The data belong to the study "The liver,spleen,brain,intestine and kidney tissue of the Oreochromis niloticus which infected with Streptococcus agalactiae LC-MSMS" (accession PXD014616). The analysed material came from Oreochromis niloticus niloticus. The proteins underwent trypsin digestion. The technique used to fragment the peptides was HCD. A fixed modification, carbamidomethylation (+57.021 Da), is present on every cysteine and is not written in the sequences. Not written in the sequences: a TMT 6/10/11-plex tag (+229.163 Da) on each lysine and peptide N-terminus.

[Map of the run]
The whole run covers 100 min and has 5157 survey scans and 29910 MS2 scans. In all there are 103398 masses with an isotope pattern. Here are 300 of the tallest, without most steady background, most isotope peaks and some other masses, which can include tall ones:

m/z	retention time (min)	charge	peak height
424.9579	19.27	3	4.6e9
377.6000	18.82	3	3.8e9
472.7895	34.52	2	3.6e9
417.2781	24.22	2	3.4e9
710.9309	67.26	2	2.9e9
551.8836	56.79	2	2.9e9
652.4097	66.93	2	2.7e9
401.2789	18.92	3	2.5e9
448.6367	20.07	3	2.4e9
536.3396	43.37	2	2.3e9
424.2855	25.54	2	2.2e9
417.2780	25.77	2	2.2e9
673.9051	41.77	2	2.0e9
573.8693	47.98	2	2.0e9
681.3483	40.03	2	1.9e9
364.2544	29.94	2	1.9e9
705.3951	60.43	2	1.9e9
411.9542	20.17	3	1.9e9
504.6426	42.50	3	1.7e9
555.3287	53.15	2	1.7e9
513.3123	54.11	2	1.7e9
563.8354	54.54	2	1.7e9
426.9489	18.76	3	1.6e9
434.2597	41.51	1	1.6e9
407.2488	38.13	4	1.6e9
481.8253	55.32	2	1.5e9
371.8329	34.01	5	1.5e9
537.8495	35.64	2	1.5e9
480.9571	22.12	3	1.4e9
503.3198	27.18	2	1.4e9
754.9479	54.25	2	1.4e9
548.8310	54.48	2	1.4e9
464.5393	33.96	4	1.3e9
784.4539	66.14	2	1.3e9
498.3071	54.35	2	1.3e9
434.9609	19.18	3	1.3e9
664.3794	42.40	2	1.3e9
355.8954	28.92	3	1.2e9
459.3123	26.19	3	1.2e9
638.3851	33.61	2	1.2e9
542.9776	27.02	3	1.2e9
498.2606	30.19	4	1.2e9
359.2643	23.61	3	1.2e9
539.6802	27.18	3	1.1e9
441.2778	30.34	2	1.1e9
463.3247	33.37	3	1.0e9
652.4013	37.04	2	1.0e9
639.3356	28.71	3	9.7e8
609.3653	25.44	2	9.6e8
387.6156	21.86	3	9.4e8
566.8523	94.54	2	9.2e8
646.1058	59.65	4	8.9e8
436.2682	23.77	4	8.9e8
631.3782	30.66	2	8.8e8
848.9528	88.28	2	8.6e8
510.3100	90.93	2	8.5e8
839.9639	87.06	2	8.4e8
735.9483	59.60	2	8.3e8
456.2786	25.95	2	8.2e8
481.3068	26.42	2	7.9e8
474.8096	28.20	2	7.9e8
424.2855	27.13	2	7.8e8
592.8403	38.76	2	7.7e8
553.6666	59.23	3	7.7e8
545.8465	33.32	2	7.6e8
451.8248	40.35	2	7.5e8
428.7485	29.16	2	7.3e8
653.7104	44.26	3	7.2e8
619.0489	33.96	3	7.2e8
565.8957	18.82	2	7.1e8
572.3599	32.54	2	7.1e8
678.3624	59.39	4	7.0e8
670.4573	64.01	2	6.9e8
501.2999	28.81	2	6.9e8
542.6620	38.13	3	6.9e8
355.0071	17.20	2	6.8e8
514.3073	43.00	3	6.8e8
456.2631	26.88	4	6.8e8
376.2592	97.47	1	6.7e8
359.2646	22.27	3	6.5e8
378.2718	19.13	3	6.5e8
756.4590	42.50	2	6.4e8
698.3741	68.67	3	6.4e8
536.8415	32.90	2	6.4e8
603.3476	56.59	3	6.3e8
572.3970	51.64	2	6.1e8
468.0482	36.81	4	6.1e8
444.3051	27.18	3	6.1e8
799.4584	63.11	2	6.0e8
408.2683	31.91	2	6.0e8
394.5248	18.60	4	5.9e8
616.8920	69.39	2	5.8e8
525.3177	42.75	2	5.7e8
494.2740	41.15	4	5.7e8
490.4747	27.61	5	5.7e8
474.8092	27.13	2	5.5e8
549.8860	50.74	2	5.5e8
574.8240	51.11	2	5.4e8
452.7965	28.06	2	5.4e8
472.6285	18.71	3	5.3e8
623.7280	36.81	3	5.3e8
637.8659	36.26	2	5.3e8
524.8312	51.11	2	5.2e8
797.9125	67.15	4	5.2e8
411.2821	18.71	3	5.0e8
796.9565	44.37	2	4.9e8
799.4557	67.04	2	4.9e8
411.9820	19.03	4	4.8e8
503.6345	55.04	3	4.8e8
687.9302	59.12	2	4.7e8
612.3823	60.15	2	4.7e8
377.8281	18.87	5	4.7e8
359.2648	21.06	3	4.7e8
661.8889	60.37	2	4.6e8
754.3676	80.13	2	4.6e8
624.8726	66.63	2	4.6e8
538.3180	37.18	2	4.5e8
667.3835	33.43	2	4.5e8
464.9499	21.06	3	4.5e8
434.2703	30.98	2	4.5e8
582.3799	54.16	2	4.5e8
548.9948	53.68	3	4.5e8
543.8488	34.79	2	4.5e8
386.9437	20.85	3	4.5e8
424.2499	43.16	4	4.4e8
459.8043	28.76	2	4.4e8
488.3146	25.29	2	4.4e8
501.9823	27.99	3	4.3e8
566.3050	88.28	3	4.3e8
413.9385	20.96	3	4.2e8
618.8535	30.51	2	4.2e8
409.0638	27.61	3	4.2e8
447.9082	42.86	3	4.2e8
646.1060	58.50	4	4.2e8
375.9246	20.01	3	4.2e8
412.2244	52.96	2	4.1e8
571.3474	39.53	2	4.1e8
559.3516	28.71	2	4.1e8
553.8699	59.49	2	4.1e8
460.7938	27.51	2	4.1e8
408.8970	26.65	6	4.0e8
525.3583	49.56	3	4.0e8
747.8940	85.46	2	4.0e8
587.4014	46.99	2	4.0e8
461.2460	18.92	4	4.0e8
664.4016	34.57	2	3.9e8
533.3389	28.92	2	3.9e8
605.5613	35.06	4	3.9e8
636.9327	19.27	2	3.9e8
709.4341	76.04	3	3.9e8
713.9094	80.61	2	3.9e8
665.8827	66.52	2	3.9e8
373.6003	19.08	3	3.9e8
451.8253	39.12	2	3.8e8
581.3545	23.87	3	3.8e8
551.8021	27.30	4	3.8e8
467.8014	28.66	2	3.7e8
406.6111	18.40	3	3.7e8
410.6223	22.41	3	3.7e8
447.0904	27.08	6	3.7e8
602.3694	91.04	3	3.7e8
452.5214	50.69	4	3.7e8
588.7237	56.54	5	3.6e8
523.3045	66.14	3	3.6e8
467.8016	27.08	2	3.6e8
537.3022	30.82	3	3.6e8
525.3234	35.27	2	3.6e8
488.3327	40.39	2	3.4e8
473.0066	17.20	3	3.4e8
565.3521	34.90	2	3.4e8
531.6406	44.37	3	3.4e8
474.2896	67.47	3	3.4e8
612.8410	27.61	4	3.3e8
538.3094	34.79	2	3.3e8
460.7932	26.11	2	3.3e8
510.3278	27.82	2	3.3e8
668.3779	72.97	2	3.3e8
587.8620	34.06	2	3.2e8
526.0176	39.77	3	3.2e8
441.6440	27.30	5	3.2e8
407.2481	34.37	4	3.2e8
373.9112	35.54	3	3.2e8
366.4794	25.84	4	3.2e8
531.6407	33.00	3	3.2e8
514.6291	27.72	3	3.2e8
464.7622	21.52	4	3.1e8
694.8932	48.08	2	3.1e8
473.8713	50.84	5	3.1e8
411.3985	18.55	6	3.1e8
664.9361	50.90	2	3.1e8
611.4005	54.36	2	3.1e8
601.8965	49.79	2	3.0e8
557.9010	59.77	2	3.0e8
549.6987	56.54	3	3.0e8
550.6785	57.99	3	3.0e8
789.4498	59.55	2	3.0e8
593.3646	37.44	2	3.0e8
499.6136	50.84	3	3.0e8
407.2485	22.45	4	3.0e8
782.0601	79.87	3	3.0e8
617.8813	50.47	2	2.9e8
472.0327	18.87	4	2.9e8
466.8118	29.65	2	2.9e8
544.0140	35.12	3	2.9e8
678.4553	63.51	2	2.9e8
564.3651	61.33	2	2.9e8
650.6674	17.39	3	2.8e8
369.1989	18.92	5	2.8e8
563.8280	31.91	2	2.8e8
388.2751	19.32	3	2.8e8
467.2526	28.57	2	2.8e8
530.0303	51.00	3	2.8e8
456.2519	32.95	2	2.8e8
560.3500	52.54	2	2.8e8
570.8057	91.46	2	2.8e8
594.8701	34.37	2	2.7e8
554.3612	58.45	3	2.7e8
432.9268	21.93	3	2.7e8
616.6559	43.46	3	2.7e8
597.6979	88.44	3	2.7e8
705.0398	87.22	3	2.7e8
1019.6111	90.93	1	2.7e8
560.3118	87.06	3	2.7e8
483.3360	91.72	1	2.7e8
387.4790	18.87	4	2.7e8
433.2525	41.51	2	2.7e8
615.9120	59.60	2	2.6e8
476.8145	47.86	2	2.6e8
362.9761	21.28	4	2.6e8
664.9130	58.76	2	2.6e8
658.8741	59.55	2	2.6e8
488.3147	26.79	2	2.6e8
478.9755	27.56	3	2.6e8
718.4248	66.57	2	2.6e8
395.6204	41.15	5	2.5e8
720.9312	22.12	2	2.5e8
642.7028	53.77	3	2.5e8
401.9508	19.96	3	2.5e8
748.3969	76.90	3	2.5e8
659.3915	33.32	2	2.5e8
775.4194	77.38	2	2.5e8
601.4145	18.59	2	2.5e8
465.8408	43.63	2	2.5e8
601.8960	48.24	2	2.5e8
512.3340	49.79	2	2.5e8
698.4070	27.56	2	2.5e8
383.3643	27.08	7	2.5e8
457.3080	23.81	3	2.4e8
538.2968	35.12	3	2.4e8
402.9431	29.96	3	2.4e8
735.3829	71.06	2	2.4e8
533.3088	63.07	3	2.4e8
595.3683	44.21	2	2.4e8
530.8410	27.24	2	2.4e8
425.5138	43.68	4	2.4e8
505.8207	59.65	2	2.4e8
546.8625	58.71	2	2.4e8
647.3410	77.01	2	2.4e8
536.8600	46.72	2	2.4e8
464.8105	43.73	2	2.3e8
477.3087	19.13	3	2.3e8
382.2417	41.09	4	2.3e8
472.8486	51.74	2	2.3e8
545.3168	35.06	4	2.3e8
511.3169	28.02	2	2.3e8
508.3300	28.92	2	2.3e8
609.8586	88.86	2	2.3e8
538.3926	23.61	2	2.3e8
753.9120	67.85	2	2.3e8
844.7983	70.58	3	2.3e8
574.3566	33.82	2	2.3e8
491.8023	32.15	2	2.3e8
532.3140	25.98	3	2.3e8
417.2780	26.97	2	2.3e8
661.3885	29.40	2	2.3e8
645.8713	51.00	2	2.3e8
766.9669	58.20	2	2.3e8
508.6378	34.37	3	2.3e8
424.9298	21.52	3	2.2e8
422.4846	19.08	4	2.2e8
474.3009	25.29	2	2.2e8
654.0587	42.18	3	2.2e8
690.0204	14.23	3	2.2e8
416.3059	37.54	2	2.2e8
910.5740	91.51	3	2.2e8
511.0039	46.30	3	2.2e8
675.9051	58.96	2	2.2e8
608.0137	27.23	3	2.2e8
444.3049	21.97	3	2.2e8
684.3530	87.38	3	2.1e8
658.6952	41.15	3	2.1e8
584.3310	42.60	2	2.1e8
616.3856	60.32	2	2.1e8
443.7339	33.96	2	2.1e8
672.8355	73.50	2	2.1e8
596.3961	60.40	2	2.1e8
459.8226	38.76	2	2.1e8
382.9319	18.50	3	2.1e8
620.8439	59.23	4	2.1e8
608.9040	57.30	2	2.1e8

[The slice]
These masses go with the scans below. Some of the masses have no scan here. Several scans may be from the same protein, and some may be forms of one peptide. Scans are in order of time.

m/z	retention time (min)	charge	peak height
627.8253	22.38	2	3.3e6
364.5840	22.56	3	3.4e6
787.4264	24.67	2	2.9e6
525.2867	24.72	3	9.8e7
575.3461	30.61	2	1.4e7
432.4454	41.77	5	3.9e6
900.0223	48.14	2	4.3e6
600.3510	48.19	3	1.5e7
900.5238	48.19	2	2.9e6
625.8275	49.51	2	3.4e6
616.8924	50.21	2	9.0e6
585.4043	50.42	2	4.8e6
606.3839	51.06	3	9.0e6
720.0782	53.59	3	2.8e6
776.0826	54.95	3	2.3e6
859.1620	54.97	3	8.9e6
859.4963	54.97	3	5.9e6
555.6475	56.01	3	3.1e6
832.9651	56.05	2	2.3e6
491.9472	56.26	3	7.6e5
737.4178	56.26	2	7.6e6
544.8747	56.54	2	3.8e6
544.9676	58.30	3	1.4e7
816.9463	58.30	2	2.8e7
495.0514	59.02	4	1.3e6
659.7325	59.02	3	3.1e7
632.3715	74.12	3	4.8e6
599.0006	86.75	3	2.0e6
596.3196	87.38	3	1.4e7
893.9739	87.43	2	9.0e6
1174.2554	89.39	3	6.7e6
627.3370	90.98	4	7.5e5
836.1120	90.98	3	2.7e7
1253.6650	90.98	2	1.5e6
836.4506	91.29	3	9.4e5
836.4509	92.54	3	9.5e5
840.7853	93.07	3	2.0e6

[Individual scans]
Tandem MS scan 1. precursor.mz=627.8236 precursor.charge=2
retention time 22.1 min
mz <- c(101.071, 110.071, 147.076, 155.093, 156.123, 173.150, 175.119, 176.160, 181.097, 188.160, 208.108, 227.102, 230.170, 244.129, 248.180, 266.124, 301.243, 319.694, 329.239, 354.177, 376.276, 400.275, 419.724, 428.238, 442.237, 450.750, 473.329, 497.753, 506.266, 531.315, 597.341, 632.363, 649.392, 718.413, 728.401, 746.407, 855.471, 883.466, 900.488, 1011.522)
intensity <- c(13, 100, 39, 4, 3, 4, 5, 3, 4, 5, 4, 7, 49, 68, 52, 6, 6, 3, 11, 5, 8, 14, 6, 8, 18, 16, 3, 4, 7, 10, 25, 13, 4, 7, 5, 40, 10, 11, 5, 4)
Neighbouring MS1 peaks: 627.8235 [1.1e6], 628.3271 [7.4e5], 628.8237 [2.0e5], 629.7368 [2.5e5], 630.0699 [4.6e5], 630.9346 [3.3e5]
Peptide: VAMTNHQPQ
Reliability: 99%
Annotation: {"101.07": "immonium Q", "110.07": "immonium H", "147.08": "y1", "227.10": "y2-NH3", "230.17": "cleaved tag", "244.13": "y2", "266.12": "internal HQ", "301.24": "a1", "329.24": "b1", "354.18": "y3-H2O", "400.28": "b2", "442.24": "b6++", "497.75": "b7-NH3++", "506.27": "b7++", "531.32": "b3", "632.36": "b4", "718.41": "a5", "728.40": "b5-H2O", "746.41": "b5", "855.47": "a6", "883.47": "b6", "1011.52": "b7"}

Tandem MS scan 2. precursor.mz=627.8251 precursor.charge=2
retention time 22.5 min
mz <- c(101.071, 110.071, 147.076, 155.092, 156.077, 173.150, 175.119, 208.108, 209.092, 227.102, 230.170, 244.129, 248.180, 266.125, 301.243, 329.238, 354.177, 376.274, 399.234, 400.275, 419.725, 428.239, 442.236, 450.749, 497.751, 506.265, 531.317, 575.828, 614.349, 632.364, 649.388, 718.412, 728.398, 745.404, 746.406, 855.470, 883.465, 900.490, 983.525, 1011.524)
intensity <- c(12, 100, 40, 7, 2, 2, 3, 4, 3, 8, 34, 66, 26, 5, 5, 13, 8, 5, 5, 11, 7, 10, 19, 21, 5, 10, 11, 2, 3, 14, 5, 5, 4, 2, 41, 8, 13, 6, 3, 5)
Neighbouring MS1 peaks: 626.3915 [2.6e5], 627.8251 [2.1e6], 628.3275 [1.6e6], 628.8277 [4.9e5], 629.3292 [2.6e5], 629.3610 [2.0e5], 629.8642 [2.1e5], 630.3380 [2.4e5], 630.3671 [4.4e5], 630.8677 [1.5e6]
The same precursor as scan 1 and at about the same time. Recurring here: scan 1's b4, b5, b6, b6++, b7, b7++, y1 and y2.
Peptide: VAMTNHQPQ
Reliability: 99%
Annotation: {"101.07": "immonium Q", "110.07": "immonium H", "147.08": "y1", "227.10": "y2-NH3", "230.17": "cleaved tag", "244.13": "y2", "266.13": "internal HQ", "301.24": "a1", "329.24": "b1", "354.18": "y3-H2O", "400.28": "b2", "442.24": "b6++", "497.75": "b7-NH3++", "506.27": "b7++", "531.32": "b3", "614.35": "b4-H2O", "632.36": "b4", "718.41": "a5", "728.40": "b5-H2O", "746.41": "b5", "855.47": "a6", "883.47": "b6", "983.53": "a7", "1011.52": "b7"}

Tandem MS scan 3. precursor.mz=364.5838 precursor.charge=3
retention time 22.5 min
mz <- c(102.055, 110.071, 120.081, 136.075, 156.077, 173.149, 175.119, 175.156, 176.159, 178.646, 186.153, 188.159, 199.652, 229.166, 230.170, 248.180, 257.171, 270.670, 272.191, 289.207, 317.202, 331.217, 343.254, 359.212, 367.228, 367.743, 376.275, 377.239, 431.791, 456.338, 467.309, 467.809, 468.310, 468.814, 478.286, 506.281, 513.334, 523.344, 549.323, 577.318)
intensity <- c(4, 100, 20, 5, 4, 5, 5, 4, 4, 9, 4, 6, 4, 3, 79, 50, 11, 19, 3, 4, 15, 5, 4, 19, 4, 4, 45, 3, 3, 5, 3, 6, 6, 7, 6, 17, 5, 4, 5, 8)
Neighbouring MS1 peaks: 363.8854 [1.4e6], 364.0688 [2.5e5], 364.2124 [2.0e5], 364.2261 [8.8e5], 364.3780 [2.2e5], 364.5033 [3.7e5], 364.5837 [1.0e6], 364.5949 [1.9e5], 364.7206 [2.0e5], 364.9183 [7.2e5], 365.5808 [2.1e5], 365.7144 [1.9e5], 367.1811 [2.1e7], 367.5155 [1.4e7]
Peptide: no reliable match

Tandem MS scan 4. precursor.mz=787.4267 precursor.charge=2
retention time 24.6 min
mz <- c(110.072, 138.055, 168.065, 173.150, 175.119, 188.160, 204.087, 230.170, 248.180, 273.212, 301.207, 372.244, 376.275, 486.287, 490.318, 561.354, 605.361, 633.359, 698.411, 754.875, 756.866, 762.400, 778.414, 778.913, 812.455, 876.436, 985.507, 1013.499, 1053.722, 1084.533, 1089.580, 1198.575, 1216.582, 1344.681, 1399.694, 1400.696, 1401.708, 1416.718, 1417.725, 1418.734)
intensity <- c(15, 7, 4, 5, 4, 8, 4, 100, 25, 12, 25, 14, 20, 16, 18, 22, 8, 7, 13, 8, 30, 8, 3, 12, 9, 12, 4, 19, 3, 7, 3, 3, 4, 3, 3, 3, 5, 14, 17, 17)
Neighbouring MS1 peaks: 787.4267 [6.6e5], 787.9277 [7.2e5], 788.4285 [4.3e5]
Peptide: AANFENHANK
Reliability: 99%
Annotation: {"110.07": "immonium H", "230.17": "cleaved tag", "273.21": "a1", "301.21": "b1", "372.24": "b2", "376.28": "y1", "486.29": "b3", "490.32": "y2", "561.35": "y3", "605.36": "a4", "633.36": "b4", "698.41": "y4", "762.40": "b5", "778.41": "parent-H2O++", "778.91": "parent-NH3++", "812.46": "y5", "876.44": "b6", "985.51": "a7", "1013.50": "b7", "1084.53": "b8", "1198.58": "b9"}

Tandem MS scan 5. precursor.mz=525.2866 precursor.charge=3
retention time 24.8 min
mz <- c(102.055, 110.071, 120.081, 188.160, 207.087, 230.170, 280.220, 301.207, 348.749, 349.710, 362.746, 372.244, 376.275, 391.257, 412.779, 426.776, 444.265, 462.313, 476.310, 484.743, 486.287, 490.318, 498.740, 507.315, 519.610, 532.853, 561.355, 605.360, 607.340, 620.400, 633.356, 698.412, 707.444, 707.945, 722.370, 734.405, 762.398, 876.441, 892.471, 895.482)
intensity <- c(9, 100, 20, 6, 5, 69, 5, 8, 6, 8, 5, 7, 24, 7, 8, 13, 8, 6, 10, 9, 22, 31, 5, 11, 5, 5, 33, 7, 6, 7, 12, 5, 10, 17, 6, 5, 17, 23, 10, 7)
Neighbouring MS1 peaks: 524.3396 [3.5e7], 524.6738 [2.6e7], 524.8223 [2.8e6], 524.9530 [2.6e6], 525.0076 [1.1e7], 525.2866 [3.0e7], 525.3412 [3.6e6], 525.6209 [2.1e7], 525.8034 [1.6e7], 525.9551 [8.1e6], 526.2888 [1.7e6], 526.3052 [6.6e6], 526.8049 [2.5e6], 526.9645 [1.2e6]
Same neutral mass as scan 4, in a different charge state and at about the same time. Recurring here: scan 4's b3, b4, b5, b6, y1, y2, y3 and y4.
Peptide: AANFENHANK
Reliability: 99%
Annotation: {"102.06": "immonium E", "110.07": "immonium H", "120.08": "immonium F", "230.17": "cleaved tag", "301.21": "b1", "349.71": "y4++", "372.24": "b2", "376.28": "y1", "486.29": "b3", "490.32": "y2", "498.74": "b7-NH3++", "519.61": "parent-NH3+++", "561.36": "y3", "605.36": "a4", "633.36": "b4", "698.41": "y4", "734.41": "a5", "762.40": "b5", "876.44": "b6"}

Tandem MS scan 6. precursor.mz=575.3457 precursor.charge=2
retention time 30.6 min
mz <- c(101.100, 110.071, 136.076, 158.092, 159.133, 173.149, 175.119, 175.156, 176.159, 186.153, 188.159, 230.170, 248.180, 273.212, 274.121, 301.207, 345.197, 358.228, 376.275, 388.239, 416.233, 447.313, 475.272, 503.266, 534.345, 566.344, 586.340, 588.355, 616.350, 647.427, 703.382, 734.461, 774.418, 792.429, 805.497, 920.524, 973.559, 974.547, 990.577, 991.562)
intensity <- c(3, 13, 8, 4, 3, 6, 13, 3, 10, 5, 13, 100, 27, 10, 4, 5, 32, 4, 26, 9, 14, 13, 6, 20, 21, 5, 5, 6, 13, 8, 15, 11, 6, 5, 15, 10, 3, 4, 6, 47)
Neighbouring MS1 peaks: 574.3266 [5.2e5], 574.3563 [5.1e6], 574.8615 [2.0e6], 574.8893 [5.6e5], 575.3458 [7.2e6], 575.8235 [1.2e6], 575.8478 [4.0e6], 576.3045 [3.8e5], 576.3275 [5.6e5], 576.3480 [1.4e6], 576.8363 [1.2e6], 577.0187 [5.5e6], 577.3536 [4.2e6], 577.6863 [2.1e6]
Peptide: DASLSAK
Reliability: 50%
Competing matches: DASISAK (50%)
Mass alone cannot separate the I and L versions.
Annotation (best match): {"230.17": "cleaved tag", "345.20": "b1", "376.28": "y1", "388.24": "a2", "416.23": "b2", "447.31": "y2", "475.27": "a3", "503.27": "b3", "534.35": "y3", "566.34": "parent-H2O++", "588.36": "a4", "616.35": "b4", "647.43": "y4", "703.38": "b5", "734.46": "y5", "774.42": "b6", "805.50": "y6"}

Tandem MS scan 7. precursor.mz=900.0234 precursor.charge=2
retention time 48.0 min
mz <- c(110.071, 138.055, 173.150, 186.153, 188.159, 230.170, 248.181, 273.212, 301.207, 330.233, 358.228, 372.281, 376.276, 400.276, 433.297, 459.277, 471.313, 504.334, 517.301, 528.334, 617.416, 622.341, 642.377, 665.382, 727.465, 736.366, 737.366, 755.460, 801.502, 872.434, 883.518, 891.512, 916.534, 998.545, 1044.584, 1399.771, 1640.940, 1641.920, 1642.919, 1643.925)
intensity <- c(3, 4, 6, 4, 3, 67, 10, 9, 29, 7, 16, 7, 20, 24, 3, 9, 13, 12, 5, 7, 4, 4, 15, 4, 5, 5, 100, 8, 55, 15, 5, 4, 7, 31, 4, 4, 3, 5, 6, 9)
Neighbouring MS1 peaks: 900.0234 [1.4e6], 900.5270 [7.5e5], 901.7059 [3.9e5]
Peptide: AVAGNIQDPSLQK
Reliability: 99%
Annotation: {"230.17": "cleaved tag", "273.21": "a1", "301.21": "b1", "372.28": "a2", "376.28": "y1", "400.28": "b2", "471.31": "b3", "504.33": "y2", "528.33": "b4", "617.42": "y3", "642.38": "b5", "727.47": "a6", "755.46": "b6", "801.50": "y5", "883.52": "b7", "891.51": "parent-NH3++", "916.53": "y6", "998.55": "b8", "1044.58": "y7", "1399.77": "y11"}

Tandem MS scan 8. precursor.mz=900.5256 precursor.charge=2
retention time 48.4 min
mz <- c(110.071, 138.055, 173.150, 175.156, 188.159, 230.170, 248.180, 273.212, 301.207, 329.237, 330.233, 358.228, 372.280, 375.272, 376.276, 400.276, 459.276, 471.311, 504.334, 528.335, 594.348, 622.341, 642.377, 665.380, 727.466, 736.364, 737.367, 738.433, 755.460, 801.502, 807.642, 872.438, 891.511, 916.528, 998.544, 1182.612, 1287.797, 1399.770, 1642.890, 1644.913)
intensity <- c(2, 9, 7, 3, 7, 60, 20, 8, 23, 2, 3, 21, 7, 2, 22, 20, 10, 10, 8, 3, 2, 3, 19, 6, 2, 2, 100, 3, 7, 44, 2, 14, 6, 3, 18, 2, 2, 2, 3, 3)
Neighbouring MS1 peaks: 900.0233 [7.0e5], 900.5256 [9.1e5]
Peptide: AVAGNIQDPSLQK as its M+1 isotope
Reliability: 99%
Annotation: {"230.17": "cleaved tag", "273.21": "a1", "301.21": "b1", "372.28": "a2", "376.28": "y1", "400.28": "b2", "471.31": "b3", "504.33": "y2", "528.34": "b4", "642.38": "b5", "727.47": "a6", "738.43": "b6-NH3", "755.46": "b6", "801.50": "y5", "891.51": "parent-NH3++", "916.53": "y6", "998.54": "b8", "1399.77": "y11"}

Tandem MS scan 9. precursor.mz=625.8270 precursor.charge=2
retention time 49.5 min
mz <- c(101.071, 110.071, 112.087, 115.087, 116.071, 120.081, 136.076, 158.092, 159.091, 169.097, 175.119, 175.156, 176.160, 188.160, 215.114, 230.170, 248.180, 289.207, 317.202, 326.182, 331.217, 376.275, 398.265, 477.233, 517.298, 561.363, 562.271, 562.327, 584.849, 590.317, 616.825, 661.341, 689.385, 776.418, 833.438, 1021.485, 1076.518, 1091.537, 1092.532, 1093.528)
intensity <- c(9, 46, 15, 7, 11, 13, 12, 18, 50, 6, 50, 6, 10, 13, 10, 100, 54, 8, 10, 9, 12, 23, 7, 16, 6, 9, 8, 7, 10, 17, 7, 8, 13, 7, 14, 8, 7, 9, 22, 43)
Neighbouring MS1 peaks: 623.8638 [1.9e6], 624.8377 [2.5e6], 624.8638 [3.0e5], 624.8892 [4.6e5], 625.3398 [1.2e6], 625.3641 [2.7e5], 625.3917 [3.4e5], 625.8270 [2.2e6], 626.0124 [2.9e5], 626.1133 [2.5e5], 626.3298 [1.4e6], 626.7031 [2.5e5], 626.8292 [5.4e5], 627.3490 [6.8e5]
Peptide: SCIVSGWGR
Reliability: 99%
Annotation: {"112.09": "immonium R-NH3", "158.09": "y1-NH3", "159.09": "immonium W", "175.12": "y1", "215.11": "y2-NH3", "230.17": "cleaved tag", "289.21": "a1", "317.20": "b1", "477.23": "b2", "562.27": "y5", "562.33": "a3", "590.32": "b3", "616.83": "parent-H2O++", "661.34": "y6", "689.39": "b4", "776.42": "b5", "833.44": "b6"}

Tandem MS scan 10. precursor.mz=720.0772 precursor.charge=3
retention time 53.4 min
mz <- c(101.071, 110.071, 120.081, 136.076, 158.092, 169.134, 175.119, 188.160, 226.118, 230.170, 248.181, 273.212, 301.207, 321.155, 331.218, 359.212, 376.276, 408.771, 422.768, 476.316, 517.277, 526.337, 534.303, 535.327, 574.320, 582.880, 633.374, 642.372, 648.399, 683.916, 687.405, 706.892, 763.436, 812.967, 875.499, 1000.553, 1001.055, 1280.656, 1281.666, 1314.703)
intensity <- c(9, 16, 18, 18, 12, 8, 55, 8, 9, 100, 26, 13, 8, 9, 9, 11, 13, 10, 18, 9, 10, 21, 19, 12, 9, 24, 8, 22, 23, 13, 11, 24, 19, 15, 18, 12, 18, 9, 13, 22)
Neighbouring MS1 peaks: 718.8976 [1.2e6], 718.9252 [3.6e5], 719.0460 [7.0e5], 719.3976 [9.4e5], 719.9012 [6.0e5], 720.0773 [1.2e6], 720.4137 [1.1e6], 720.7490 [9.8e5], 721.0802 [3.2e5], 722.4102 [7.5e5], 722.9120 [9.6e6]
Peptide: EAGKPQVDEIVPVYR
Reliability: 99%
Annotation: {"101.07": "immonium Q", "136.08": "immonium Y", "158.09": "y1-NH3", "175.12": "y1", "226.12": "internal PQ", "230.17": "cleaved tag", "321.16": "y2-NH3", "331.22": "a1", "359.21": "b1", "422.77": "b4++", "517.28": "y4-NH3", "534.30": "y4", "535.33": "b6++", "633.37": "y5", "642.37": "b8++", "706.89": "b9++", "763.44": "b10++", "812.97": "b11++", "875.50": "y7", "1314.70": "y11"}

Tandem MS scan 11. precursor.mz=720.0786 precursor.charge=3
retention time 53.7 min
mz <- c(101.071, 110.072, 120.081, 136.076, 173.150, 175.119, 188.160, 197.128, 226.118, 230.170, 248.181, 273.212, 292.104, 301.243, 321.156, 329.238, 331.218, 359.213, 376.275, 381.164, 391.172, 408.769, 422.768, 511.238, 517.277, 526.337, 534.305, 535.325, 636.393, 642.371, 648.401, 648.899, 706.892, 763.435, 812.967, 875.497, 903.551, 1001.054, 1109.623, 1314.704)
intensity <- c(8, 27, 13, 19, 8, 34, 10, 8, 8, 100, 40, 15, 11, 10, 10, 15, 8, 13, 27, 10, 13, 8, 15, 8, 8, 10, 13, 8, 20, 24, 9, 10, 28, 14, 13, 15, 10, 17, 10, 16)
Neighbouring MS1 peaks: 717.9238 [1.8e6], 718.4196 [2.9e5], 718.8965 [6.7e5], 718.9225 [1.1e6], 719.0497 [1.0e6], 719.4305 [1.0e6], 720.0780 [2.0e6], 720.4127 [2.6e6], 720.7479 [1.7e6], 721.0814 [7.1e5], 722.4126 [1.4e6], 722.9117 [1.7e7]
Same precursor as scan 10 and at about the same time. Recurring here: scan 10's b8++, b9++, b10++, b11++, y1, y4, y7 and y11.
Peptide: EAGKPQVDEIVPVYR
Reliability: 99%
Annotation: {"101.07": "immonium Q", "136.08": "immonium Y", "175.12": "y1", "230.17": "cleaved tag", "321.16": "y2-NH3", "331.22": "a1", "359.21": "b1", "422.77": "b4++", "517.28": "y4-NH3", "534.31": "y4", "535.33": "b6++", "642.37": "b8++", "706.89": "b9++", "763.44": "b10++", "812.97": "b11++", "875.50": "y7", "1314.70": "y11"}

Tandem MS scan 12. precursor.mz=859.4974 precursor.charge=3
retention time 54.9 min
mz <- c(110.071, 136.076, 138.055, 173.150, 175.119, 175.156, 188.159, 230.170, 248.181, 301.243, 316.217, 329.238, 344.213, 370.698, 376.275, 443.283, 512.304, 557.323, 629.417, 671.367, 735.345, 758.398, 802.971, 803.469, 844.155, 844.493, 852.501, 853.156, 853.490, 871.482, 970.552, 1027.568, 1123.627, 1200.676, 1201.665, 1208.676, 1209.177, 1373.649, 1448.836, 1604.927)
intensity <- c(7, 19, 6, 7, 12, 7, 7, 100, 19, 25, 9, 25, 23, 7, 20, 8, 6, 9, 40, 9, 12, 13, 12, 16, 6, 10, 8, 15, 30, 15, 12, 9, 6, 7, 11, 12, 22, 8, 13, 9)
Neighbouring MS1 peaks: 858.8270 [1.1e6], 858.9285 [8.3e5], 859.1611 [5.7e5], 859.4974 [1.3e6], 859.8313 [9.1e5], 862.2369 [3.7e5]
Peptide: VNNNSLVGVGYTQTLRPGVK as its M+2 isotope
Reliability: 99%
Annotation: {"136.08": "immonium Y", "230.17": "cleaved tag", "301.24": "a1", "329.24": "b1", "376.28": "y1", "443.28": "b2", "557.32": "b3", "629.42": "y4", "671.37": "b4", "758.40": "b5", "802.97": "y13++", "803.47": "y13++ isotope", "852.50": "y14++", "853.16": "parent-NH3+++", "853.49": "parent-NH3+++ isotope", "871.48": "b6", "970.55": "b7", "1027.57": "b8", "1123.63": "y19++", "1448.84": "y11", "1604.93": "y13"}

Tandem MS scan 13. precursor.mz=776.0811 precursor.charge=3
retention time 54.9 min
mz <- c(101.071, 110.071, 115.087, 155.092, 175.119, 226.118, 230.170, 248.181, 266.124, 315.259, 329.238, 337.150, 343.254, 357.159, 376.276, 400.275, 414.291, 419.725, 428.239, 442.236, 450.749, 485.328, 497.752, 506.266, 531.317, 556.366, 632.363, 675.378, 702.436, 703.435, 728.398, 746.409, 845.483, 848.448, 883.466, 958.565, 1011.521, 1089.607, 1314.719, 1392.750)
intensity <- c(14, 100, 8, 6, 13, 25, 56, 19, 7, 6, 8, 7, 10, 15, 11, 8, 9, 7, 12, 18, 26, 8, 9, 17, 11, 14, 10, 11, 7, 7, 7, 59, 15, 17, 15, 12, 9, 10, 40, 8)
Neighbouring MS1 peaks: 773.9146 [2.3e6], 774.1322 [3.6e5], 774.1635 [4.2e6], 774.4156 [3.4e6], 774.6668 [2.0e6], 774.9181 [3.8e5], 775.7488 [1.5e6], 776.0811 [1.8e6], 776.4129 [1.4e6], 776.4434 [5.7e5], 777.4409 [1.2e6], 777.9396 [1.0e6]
Peptide: VAMTNHQPQMLVAGATSIAR as its M+1 isotope
Reliability: 99%
Annotation: {"101.07": "immonium Q", "110.07": "immonium H", "175.12": "y1", "226.12": "internal QP", "230.17": "cleaved tag", "266.12": "internal HQ", "329.24": "b1", "357.16": "internal PQM", "400.28": "b2", "442.24": "b6++", "497.75": "b7-NH3++", "506.27": "b7++", "531.32": "b3", "632.36": "b4", "675.38": "y7", "728.40": "b5-H2O", "746.41": "b5", "845.48": "y9", "883.47": "b6", "958.57": "y10", "1011.52": "b7", "1089.61": "y11", "1314.72": "y13"}

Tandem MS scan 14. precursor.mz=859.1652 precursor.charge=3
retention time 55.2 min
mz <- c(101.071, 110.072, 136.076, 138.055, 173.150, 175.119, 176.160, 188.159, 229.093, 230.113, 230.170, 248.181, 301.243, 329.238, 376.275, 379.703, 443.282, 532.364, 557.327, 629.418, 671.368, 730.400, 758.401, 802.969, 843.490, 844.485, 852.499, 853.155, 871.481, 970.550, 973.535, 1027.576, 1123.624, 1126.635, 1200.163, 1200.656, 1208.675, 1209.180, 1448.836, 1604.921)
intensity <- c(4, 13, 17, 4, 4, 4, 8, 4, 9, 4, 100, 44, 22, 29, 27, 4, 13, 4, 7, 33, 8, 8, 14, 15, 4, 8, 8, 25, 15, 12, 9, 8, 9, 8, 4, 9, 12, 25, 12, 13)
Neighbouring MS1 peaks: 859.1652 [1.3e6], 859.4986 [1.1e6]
Peptide: VNNNSLVGVGYTQTLRPGVK as its M+1 isotope
Reliability: 99%
Annotation: {"101.07": "immonium Q", "136.08": "immonium Y", "229.09": "internal NN", "230.11": "internal TQ", "230.17": "cleaved tag", "301.24": "a1", "329.24": "b1", "376.28": "y1", "443.28": "b2", "532.36": "y3", "557.33": "b3", "629.42": "y4", "671.37": "b4", "730.40": "a5", "758.40": "b5", "802.97": "y13++", "843.49": "y14-H2O++", "852.50": "y14++", "853.16": "parent-NH3+++", "871.48": "b6", "970.55": "b7", "973.54": "b16++", "1027.58": "b8", "1123.62": "y19++", "1126.64": "b9", "1448.84": "y11", "1604.92": "y13"}

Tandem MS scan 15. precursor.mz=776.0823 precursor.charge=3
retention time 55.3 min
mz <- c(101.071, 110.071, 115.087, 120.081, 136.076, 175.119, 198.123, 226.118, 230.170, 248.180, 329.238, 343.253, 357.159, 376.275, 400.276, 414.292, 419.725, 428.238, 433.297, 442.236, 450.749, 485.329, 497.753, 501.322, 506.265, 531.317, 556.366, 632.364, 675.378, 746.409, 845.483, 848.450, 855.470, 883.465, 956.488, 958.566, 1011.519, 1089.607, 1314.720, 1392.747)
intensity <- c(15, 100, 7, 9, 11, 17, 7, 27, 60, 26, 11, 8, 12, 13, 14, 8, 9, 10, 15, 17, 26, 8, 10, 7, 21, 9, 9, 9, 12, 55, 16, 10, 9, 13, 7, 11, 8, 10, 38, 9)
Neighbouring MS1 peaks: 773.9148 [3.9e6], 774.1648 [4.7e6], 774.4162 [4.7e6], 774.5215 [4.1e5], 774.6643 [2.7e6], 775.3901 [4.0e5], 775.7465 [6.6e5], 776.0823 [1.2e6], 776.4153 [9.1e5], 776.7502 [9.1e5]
Peptide: VAMTNHQPQMLVAGATSIAR as its M+1 isotope
Reliability: 99%
Annotation: {"101.07": "immonium Q", "110.07": "immonium H", "175.12": "y1", "198.12": "internal QP-CO", "226.12": "internal QP", "230.17": "cleaved tag", "329.24": "b1", "357.16": "internal PQM", "400.28": "b2", "442.24": "b6++", "497.75": "b7-NH3++", "506.27": "b7++", "531.32": "b3", "632.36": "b4", "675.38": "y7", "746.41": "b5", "845.48": "y9", "855.47": "a6", "883.47": "b6", "958.57": "y10", "1011.52": "b7", "1089.61": "y11", "1314.72": "y13"}

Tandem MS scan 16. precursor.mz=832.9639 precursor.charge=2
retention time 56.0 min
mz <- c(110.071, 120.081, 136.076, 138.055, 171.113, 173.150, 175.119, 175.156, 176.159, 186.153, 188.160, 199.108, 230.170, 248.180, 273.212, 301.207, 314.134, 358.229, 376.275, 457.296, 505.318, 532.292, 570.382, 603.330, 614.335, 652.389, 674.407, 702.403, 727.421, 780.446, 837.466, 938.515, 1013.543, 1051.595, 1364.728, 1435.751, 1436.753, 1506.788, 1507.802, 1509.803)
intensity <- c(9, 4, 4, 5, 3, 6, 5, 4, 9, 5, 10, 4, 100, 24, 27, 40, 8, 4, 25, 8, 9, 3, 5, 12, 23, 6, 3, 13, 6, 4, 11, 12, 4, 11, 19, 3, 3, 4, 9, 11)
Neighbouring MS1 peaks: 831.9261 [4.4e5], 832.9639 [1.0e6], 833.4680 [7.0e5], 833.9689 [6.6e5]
Peptide: APTDITGQFEK
Reliability: 99%
Annotation: {"120.08": "immonium F", "171.11": "internal PT-CO", "199.11": "internal PT", "230.17": "cleaved tag", "273.21": "a1", "301.21": "b1", "314.13": "internal PTD", "376.28": "y1", "505.32": "y2", "614.34": "b4", "652.39": "y3", "727.42": "b5", "780.45": "y4", "837.47": "y5", "938.52": "y6", "1013.54": "b8", "1051.60": "y7", "1364.73": "y10"}

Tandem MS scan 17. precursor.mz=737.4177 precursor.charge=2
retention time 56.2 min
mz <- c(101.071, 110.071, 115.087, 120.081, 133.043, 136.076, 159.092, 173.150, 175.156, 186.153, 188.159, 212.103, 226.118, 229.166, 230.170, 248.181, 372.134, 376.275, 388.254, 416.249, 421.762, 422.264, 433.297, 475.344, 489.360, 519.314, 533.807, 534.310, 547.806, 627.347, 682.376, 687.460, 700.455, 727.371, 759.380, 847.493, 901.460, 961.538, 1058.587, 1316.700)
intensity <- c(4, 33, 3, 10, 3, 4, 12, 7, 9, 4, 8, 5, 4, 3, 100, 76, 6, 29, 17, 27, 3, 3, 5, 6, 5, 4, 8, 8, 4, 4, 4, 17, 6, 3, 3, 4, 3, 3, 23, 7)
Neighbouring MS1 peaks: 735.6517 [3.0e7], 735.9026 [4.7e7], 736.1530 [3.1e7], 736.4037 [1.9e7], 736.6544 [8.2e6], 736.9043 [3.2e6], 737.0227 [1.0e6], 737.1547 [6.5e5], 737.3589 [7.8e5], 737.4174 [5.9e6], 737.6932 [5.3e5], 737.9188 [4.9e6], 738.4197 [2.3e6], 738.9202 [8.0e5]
Peptide: WPNCPTLK
Reliability: 99%
Annotation: {"133.04": "immonium C(cam)", "159.09": "immonium W", "230.17": "cleaved tag", "372.13": "internal PNC", "376.28": "y1", "388.25": "a1", "416.25": "b1", "489.36": "y2", "627.35": "b3", "687.46": "y4", "847.49": "y5", "961.54": "y6", "1058.59": "y7"}

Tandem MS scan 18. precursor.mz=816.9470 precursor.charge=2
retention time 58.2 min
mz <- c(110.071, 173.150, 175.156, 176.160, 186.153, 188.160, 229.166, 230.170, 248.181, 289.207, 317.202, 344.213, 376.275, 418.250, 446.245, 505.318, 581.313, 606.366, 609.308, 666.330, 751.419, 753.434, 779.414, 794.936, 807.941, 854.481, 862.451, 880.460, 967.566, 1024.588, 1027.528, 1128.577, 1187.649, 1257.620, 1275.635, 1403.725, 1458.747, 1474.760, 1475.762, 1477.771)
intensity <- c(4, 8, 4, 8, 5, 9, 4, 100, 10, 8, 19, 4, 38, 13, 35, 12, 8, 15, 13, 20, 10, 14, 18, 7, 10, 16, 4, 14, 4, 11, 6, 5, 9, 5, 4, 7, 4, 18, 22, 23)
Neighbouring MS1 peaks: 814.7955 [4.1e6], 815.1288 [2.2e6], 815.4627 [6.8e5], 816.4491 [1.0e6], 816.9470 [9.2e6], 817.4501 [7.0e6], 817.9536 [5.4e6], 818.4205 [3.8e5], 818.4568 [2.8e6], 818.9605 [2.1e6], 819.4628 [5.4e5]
Peptide: SEYGLTFTEK
Reliability: 99%
Annotation: {"230.17": "cleaved tag", "289.21": "a1", "317.20": "b1", "376.28": "y1", "418.25": "a2", "446.25": "b2", "505.32": "y2", "581.31": "a3", "606.37": "y3", "609.31": "b3", "666.33": "b4", "751.42": "a5", "753.43": "y4", "779.41": "b5", "807.94": "parent-H2O++", "854.48": "y5", "862.45": "b6-H2O", "880.46": "b6", "967.57": "y6", "1024.59": "y7", "1027.53": "b7", "1128.58": "b8", "1187.65": "y8", "1257.62": "b9"}

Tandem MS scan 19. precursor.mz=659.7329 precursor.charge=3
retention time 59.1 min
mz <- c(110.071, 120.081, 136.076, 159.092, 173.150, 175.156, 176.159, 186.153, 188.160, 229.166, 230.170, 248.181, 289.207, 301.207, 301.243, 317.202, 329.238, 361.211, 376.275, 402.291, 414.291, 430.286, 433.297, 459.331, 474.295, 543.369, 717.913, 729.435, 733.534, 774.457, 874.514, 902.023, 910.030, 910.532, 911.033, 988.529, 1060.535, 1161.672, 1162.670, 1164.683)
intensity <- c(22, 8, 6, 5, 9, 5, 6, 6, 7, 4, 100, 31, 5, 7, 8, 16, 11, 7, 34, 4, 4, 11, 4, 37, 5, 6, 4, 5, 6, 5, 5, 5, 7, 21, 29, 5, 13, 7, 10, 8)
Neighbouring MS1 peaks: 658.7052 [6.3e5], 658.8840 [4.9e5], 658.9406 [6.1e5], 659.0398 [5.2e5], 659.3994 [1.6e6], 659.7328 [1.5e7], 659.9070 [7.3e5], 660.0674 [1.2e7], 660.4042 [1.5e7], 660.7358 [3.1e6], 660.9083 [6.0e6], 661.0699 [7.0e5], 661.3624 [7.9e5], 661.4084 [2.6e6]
Peptide: SLLDASEDAIKK
Reliability: 99%
Annotation: {"230.17": "cleaved tag", "289.21": "a1", "317.20": "b1", "376.28": "y1", "402.29": "a2", "430.29": "b2", "459.33": "y4++", "543.37": "b3", "717.91": "y9++", "729.44": "b5", "733.53": "y2", "774.46": "y10++", "1060.54": "b8"}

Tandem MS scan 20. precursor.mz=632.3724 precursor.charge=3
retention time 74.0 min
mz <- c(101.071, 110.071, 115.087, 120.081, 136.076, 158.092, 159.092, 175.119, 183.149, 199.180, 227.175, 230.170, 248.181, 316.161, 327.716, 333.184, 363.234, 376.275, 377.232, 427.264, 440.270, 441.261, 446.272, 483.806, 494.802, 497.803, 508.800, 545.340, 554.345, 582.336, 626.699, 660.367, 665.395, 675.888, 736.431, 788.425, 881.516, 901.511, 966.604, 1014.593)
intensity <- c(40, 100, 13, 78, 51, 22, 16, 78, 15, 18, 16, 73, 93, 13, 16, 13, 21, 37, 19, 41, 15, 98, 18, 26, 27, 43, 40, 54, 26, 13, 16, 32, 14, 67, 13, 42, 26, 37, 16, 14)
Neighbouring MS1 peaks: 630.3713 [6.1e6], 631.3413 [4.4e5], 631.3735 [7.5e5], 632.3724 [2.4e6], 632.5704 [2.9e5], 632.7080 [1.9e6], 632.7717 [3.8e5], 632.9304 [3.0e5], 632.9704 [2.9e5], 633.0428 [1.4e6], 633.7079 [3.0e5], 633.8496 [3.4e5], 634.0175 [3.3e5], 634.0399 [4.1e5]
Peptide: RPQAAQILQDVLSAR
Reliability: 99%
Annotation: {"101.07": "immonium Q", "158.09": "y1-NH3", "175.12": "y1", "199.18": "internal IL-CO", "227.18": "internal IL", "230.17": "cleaved tag", "316.16": "y3-NH3", "333.18": "y3", "377.23": "b5++", "441.26": "b6++", "446.27": "y4", "497.80": "b7++", "545.34": "y5", "554.35": "b8++", "626.70": "parent-NH3+++", "660.37": "y6", "665.40": "b4-NH3", "675.89": "b10++", "736.43": "b5-NH3", "788.43": "y7", "881.52": "b6", "901.51": "y8", "1014.59": "y9"}

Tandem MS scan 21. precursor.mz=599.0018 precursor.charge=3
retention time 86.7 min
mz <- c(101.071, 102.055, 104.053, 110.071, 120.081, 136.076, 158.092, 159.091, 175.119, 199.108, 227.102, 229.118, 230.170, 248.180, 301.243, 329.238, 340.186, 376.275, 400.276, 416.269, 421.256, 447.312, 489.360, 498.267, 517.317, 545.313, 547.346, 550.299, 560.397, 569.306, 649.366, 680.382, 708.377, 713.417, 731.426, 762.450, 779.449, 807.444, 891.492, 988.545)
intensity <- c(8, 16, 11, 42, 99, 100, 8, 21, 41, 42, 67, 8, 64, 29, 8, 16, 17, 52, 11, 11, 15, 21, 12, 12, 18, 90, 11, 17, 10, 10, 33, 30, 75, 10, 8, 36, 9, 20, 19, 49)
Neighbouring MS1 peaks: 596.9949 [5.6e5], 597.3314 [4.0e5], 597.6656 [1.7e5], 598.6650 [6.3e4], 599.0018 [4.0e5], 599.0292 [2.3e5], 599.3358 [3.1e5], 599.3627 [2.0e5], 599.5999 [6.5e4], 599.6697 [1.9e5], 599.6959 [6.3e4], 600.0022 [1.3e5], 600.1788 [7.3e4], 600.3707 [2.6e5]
Peptide: VSEYVPEIVEFVR
Reliability: 99%
Annotation: {"102.06": "immonium E", "120.08": "immonium F", "136.08": "immonium Y", "158.09": "y1-NH3", "175.12": "y1", "199.11": "internal PE-CO", "227.10": "internal PE", "229.12": "internal VE", "230.17": "cleaved tag", "301.24": "a1", "329.24": "b1", "340.19": "internal PEI", "416.27": "b2", "421.26": "y3", "517.32": "a3", "545.31": "b3", "550.30": "y4", "649.37": "y5", "680.38": "a4", "708.38": "b4", "762.45": "y6", "779.45": "a5", "807.44": "b5", "891.49": "y7", "988.55": "y8"}

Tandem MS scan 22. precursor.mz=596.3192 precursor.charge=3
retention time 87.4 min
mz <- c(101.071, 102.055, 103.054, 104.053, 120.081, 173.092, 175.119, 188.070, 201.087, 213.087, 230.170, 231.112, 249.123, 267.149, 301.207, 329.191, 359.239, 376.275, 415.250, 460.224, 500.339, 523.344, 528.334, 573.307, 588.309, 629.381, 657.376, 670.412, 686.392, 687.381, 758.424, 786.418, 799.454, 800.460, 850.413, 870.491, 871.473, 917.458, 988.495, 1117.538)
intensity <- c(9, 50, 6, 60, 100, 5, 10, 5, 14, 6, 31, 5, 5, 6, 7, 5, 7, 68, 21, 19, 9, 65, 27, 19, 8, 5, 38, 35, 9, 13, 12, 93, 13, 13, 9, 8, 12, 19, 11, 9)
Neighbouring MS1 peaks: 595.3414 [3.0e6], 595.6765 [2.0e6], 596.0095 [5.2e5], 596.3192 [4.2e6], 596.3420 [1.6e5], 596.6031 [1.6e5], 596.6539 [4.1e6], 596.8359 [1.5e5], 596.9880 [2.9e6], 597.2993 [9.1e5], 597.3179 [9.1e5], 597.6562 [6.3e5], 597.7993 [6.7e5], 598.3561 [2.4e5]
Peptide: ANLEEMAEFFK
Reliability: 99%
Annotation: {"102.06": "immonium E", "104.05": "immonium M", "120.08": "immonium F", "173.09": "internal AE-CO", "201.09": "internal AE", "230.17": "cleaved tag", "301.21": "b1", "376.28": "y1", "415.25": "b2", "500.34": "a3", "523.34": "y2", "528.33": "b3", "629.38": "a4", "657.38": "b4", "670.41": "y3", "758.42": "a5", "786.42": "b5", "799.45": "y4", "800.46": "y4 isotope", "870.49": "y5", "917.46": "b6", "988.50": "b7", "1117.54": "b8"}

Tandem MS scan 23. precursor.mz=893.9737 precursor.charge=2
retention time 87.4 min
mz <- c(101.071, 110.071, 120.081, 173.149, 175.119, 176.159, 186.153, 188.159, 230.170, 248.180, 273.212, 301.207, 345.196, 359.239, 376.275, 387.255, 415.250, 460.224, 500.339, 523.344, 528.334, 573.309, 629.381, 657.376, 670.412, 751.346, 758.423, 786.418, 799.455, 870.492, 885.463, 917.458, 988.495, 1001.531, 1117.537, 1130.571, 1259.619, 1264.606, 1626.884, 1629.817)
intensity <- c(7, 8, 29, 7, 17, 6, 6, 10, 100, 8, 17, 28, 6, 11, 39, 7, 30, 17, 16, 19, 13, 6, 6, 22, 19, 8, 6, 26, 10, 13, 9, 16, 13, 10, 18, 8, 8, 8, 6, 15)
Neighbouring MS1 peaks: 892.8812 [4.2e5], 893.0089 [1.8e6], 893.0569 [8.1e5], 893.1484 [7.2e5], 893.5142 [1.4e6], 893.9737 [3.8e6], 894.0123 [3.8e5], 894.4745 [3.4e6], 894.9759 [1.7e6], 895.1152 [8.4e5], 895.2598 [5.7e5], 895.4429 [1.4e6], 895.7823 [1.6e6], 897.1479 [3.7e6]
The same neutral mass as scan 22, in a different charge state and at about the same time. Recurring here: that scan's b6, b7, b8, y1, y2, y3, y4 and y5.
Peptide: ANLEEMAEFFK
Reliability: 99%
Annotation: {"120.08": "immonium F", "230.17": "cleaved tag", "273.21": "a1", "301.21": "b1", "376.28": "y1", "387.26": "a2", "415.25": "b2", "500.34": "a3", "523.34": "y2", "528.33": "b3", "629.38": "a4", "657.38": "b4", "670.41": "y3", "758.42": "a5", "786.42": "b5", "799.46": "y4", "870.49": "y5", "885.46": "parent-NH3++", "917.46": "b6", "988.50": "b7", "1001.53": "y6", "1117.54": "b8", "1130.57": "y7", "1259.62": "y8", "1264.61": "b9"}

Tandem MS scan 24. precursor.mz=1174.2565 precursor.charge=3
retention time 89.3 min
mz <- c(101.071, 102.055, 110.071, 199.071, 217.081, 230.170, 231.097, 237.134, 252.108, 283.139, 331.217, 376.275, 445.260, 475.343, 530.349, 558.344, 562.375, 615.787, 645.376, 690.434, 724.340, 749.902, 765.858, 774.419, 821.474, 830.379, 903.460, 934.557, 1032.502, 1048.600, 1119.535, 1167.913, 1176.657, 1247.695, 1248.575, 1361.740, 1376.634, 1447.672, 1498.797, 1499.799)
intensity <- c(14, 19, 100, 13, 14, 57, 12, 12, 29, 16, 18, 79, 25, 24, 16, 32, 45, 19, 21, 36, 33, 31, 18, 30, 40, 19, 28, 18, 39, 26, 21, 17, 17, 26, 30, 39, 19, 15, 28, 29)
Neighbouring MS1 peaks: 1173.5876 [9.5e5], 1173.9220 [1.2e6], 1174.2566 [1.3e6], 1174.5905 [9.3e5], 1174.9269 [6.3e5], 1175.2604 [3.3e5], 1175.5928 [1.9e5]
Peptide: TNISEEESEQATEMLVHNAQNLMQSVK as its M+2 isotope
Reliability: 99%
Annotation: {"101.07": "immonium Q", "102.06": "immonium E", "110.07": "immonium H", "199.07": "internal SE-H2O", "217.08": "internal SE", "230.17": "cleaved tag", "231.10": "internal TE", "237.13": "internal VH", "252.11": "internal HN", "331.22": "b1", "376.28": "y1", "445.26": "b2", "475.34": "y2", "530.35": "a3", "558.34": "b3", "562.38": "y3", "645.38": "b4", "690.43": "y4", "749.90": "y11++", "774.42": "b5", "821.47": "y5", "903.46": "b6", "934.56": "y6", "1032.50": "b7", "1048.60": "y7", "1119.54": "b8", "1167.91": "parent-NH3+++", "1176.66": "y8", "1247.70": "y9", "1248.58": "b9", "1361.74": "y10", "1376.63": "b10", "1447.67": "b11", "1498.80": "y11", "1499.80": "y11 isotope"}

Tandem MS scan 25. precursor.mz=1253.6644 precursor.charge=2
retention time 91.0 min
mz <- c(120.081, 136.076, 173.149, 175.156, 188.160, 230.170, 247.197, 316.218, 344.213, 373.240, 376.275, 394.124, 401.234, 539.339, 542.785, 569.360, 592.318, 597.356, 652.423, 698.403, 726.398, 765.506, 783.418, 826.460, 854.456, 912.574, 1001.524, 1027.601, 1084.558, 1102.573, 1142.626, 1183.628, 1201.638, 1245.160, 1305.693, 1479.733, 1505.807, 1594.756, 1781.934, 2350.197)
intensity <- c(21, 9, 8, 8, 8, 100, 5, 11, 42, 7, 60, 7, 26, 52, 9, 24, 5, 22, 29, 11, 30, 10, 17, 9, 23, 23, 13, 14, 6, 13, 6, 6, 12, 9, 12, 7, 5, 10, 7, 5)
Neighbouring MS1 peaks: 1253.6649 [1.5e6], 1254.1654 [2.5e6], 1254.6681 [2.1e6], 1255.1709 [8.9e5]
Peptide: NGPVEGAFTVYDDFLLYK
Reliability: 99%
Annotation: {"120.08": "immonium F", "136.08": "immonium Y", "230.17": "cleaved tag", "316.22": "a1", "344.21": "b1", "373.24": "a2", "376.28": "y1", "394.12": "internal YDD", "401.23": "b2", "539.34": "y2", "569.36": "a4", "597.36": "b4", "652.42": "y3", "698.40": "a5", "726.40": "b5", "765.51": "y4", "783.42": "b6", "826.46": "a7", "854.46": "b7", "912.57": "y5", "1001.52": "b8", "1027.60": "y6", "1084.56": "b9-H2O", "1102.57": "b9", "1142.63": "y7", "1183.63": "b10-H2O", "1201.64": "b10", "1245.16": "parent-NH3++", "1305.69": "y8", "1479.73": "b12", "1505.81": "y10", "1594.76": "b13"}

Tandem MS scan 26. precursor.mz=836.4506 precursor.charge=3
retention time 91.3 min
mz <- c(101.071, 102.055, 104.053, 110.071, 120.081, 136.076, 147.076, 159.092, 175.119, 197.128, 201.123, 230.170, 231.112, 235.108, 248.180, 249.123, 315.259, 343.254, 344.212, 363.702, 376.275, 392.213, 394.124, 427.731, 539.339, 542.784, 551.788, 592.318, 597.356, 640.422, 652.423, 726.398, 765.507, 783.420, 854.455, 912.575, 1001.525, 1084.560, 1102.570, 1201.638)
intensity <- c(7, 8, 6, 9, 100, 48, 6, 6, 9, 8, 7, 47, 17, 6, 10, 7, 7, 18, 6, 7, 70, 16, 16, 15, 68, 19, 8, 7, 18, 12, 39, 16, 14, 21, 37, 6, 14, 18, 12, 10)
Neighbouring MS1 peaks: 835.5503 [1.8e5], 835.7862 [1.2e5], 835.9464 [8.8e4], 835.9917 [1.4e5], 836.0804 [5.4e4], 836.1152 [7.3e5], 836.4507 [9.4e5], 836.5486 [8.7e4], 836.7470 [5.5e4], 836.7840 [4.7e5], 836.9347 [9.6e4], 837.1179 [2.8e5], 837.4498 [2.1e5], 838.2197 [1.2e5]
Peptide: NGPVEGAFTVYDDFLLYK as its M+1 isotope
Reliability: 99%
Annotation: {"102.06": "immonium E", "120.08": "immonium F", "136.08": "immonium Y", "197.13": "internal PV", "201.12": "internal TV", "230.17": "cleaved tag", "231.11": "internal FT-H2O", "249.12": "internal FT", "344.21": "b1", "376.28": "y1", "394.12": "internal YDD", "539.34": "y2", "597.36": "b4", "652.42": "y3", "726.40": "b5", "765.51": "y4", "783.42": "b6", "854.46": "b7", "912.58": "y5", "1001.53": "b8", "1084.56": "b9-H2O", "1102.57": "b9", "1201.64": "b10"}

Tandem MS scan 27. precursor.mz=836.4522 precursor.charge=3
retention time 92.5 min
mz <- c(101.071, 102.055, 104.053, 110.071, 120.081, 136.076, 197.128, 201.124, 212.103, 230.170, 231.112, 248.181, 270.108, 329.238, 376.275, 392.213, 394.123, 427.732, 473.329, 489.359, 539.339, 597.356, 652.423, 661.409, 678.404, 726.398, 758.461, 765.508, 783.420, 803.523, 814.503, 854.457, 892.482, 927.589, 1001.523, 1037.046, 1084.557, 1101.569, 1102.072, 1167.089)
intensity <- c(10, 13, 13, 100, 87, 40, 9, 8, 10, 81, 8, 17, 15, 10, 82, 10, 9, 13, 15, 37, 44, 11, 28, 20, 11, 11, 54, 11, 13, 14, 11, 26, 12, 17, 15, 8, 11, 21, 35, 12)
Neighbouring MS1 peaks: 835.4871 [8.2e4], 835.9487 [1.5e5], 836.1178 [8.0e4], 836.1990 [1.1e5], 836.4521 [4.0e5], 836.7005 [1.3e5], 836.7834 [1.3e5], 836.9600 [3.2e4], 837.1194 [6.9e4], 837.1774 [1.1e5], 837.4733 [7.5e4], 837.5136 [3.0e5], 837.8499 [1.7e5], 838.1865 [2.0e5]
Peptide: NGPVEGAFTVYDDFLLYK as its M+1 isotope
Reliability: 99%
Annotation: {"102.06": "immonium E", "120.08": "immonium F", "136.08": "immonium Y", "230.17": "cleaved tag", "376.28": "y1", "394.12": "internal YDD", "539.34": "y2", "597.36": "b4", "652.42": "y3", "726.40": "b5", "765.51": "y4", "783.42": "b6", "854.46": "b7", "1001.52": "b8", "1084.56": "b9-H2O"}

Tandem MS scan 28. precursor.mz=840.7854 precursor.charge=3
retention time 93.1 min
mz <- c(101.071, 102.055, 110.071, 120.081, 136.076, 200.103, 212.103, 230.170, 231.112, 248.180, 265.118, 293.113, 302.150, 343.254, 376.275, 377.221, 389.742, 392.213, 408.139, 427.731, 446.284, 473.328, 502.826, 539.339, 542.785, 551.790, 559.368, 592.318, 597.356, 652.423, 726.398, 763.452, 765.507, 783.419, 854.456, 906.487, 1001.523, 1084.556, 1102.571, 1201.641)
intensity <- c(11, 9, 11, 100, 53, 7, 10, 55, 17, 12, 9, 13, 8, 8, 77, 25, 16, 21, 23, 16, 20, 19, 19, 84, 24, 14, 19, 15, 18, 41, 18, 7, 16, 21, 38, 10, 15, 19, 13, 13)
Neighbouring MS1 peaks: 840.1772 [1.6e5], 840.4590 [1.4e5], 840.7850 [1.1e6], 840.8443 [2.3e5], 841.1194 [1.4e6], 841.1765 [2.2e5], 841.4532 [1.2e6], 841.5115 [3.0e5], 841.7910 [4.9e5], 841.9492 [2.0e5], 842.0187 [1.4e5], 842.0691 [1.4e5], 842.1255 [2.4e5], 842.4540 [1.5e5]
Peptide: NGPVEGAFTVYEDFLLYK
Reliability: 99%
Annotation: {"102.06": "immonium E", "120.08": "immonium F", "136.08": "immonium Y", "230.17": "cleaved tag", "265.12": "internal YE-CO", "293.11": "internal YE", "376.28": "y1", "408.14": "internal YED", "539.34": "y2", "597.36": "b4", "652.42": "y3", "726.40": "b5", "765.51": "y4", "783.42": "b6", "854.46": "b7", "1001.52": "b8", "1084.56": "b9-H2O", "1102.57": "b9", "1201.64": "b10"}

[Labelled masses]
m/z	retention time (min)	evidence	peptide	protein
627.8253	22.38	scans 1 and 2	VAMTNHQPQ	VCL
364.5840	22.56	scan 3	unlabelled	-
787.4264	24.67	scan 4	AANFENHANK	VCL
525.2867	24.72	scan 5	AANFENHANK	VCL
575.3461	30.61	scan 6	DASLSAK (I or L uncertain)	VDAC2
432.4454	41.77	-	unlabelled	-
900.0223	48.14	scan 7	AVAGNIQDPSLQK	VCL
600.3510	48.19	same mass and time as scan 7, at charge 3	AVAGNIQDPSLQK	VCL
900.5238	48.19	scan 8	AVAGNIQDPSLQK as its M+1 isotope	VCL
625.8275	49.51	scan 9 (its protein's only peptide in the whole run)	SCIVSGWGR	trypsin (I3J2G4) (rests on one peptide)
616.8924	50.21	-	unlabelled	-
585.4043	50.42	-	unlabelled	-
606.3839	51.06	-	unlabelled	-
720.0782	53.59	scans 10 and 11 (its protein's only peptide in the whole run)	EAGKPQVDEIVPVYR	ACBD3 (rests on one peptide)
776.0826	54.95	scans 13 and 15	VAMTNHQPQMLVAGATSIAR as its M+1 isotope	VCL
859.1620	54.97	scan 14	VNNNSLVGVGYTQTLRPGVK as its M+1 isotope	VDAC2
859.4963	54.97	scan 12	VNNNSLVGVGYTQTLRPGVK as its M+2 isotope	VDAC2
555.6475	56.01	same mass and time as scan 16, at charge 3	APTDITGQFEK	CARS1
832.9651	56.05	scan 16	APTDITGQFEK	CARS1
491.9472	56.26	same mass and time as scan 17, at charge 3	WPNCPTLK	CTSB
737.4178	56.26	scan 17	WPNCPTLK	CTSB
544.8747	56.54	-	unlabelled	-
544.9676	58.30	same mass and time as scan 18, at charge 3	SEYGLTFTEK	VDAC2
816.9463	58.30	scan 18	SEYGLTFTEK	VDAC2
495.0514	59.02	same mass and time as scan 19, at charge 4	SLLDASEDAIKK	VCL
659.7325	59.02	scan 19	SLLDASEDAIKK	VCL
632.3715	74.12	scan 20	RPQAAQILQDVLSAR	CARS1
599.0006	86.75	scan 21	VSEYVPEIVEFVR	CARS1
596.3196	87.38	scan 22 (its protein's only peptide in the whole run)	ANLEEMAEFFK	EWS RNA-binding protein 1b (I3K6S2) (rests on one peptide)
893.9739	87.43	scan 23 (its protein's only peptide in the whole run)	ANLEEMAEFFK	EWS RNA-binding protein 1b (I3K6S2) (rests on one peptide)
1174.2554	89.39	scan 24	TNISEEESEQATEMLVHNAQNLMQSVK as its M+2 isotope	VCL
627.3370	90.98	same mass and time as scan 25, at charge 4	NGPVEGAFTVYDDFLLYK	a variant or close relative of CTSB
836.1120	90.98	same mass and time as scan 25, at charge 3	NGPVEGAFTVYDDFLLYK	a variant or close relative of CTSB
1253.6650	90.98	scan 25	NGPVEGAFTVYDDFLLYK	a variant or close relative of CTSB
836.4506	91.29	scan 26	NGPVEGAFTVYDDFLLYK as its M+1 isotope	a variant or close relative of CTSB
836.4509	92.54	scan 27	NGPVEGAFTVYDDFLLYK as its M+1 isotope	a variant or close relative of CTSB
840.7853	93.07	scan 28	NGPVEGAFTVYEDFLLYK	CTSB

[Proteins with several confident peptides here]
- Scans 1, 2, 4, 5, 7, 8, 13, 15, 19 and 24: 6 peptides of Vinculin (VCL, A0A669ED67). These scans cover residues 630-639, 721-732, 739-758, 803-815 and 1040-1066 of its 1097 residues.
- Scans 6, 12, 14 and 18: 3 peptides of Non-selective voltage-gated ion channel VDAC2 (VDAC2, A0A669CBN6). These scans cover residues 99-108 and 264-290 of its 317 residues.
- Scans 16, 20 and 21: 3 peptides of Cysteine--tRNA ligase, cytoplasmic (CARS1, A0A669CC93). These scans cover residues 206-220, 326-338 and 557-567 of its 831 residues.
- Scans 17, 25, 26, 27 and 28: 3 peptides of Cathepsin B (CTSB, A0A669E0I1) or of its close relatives.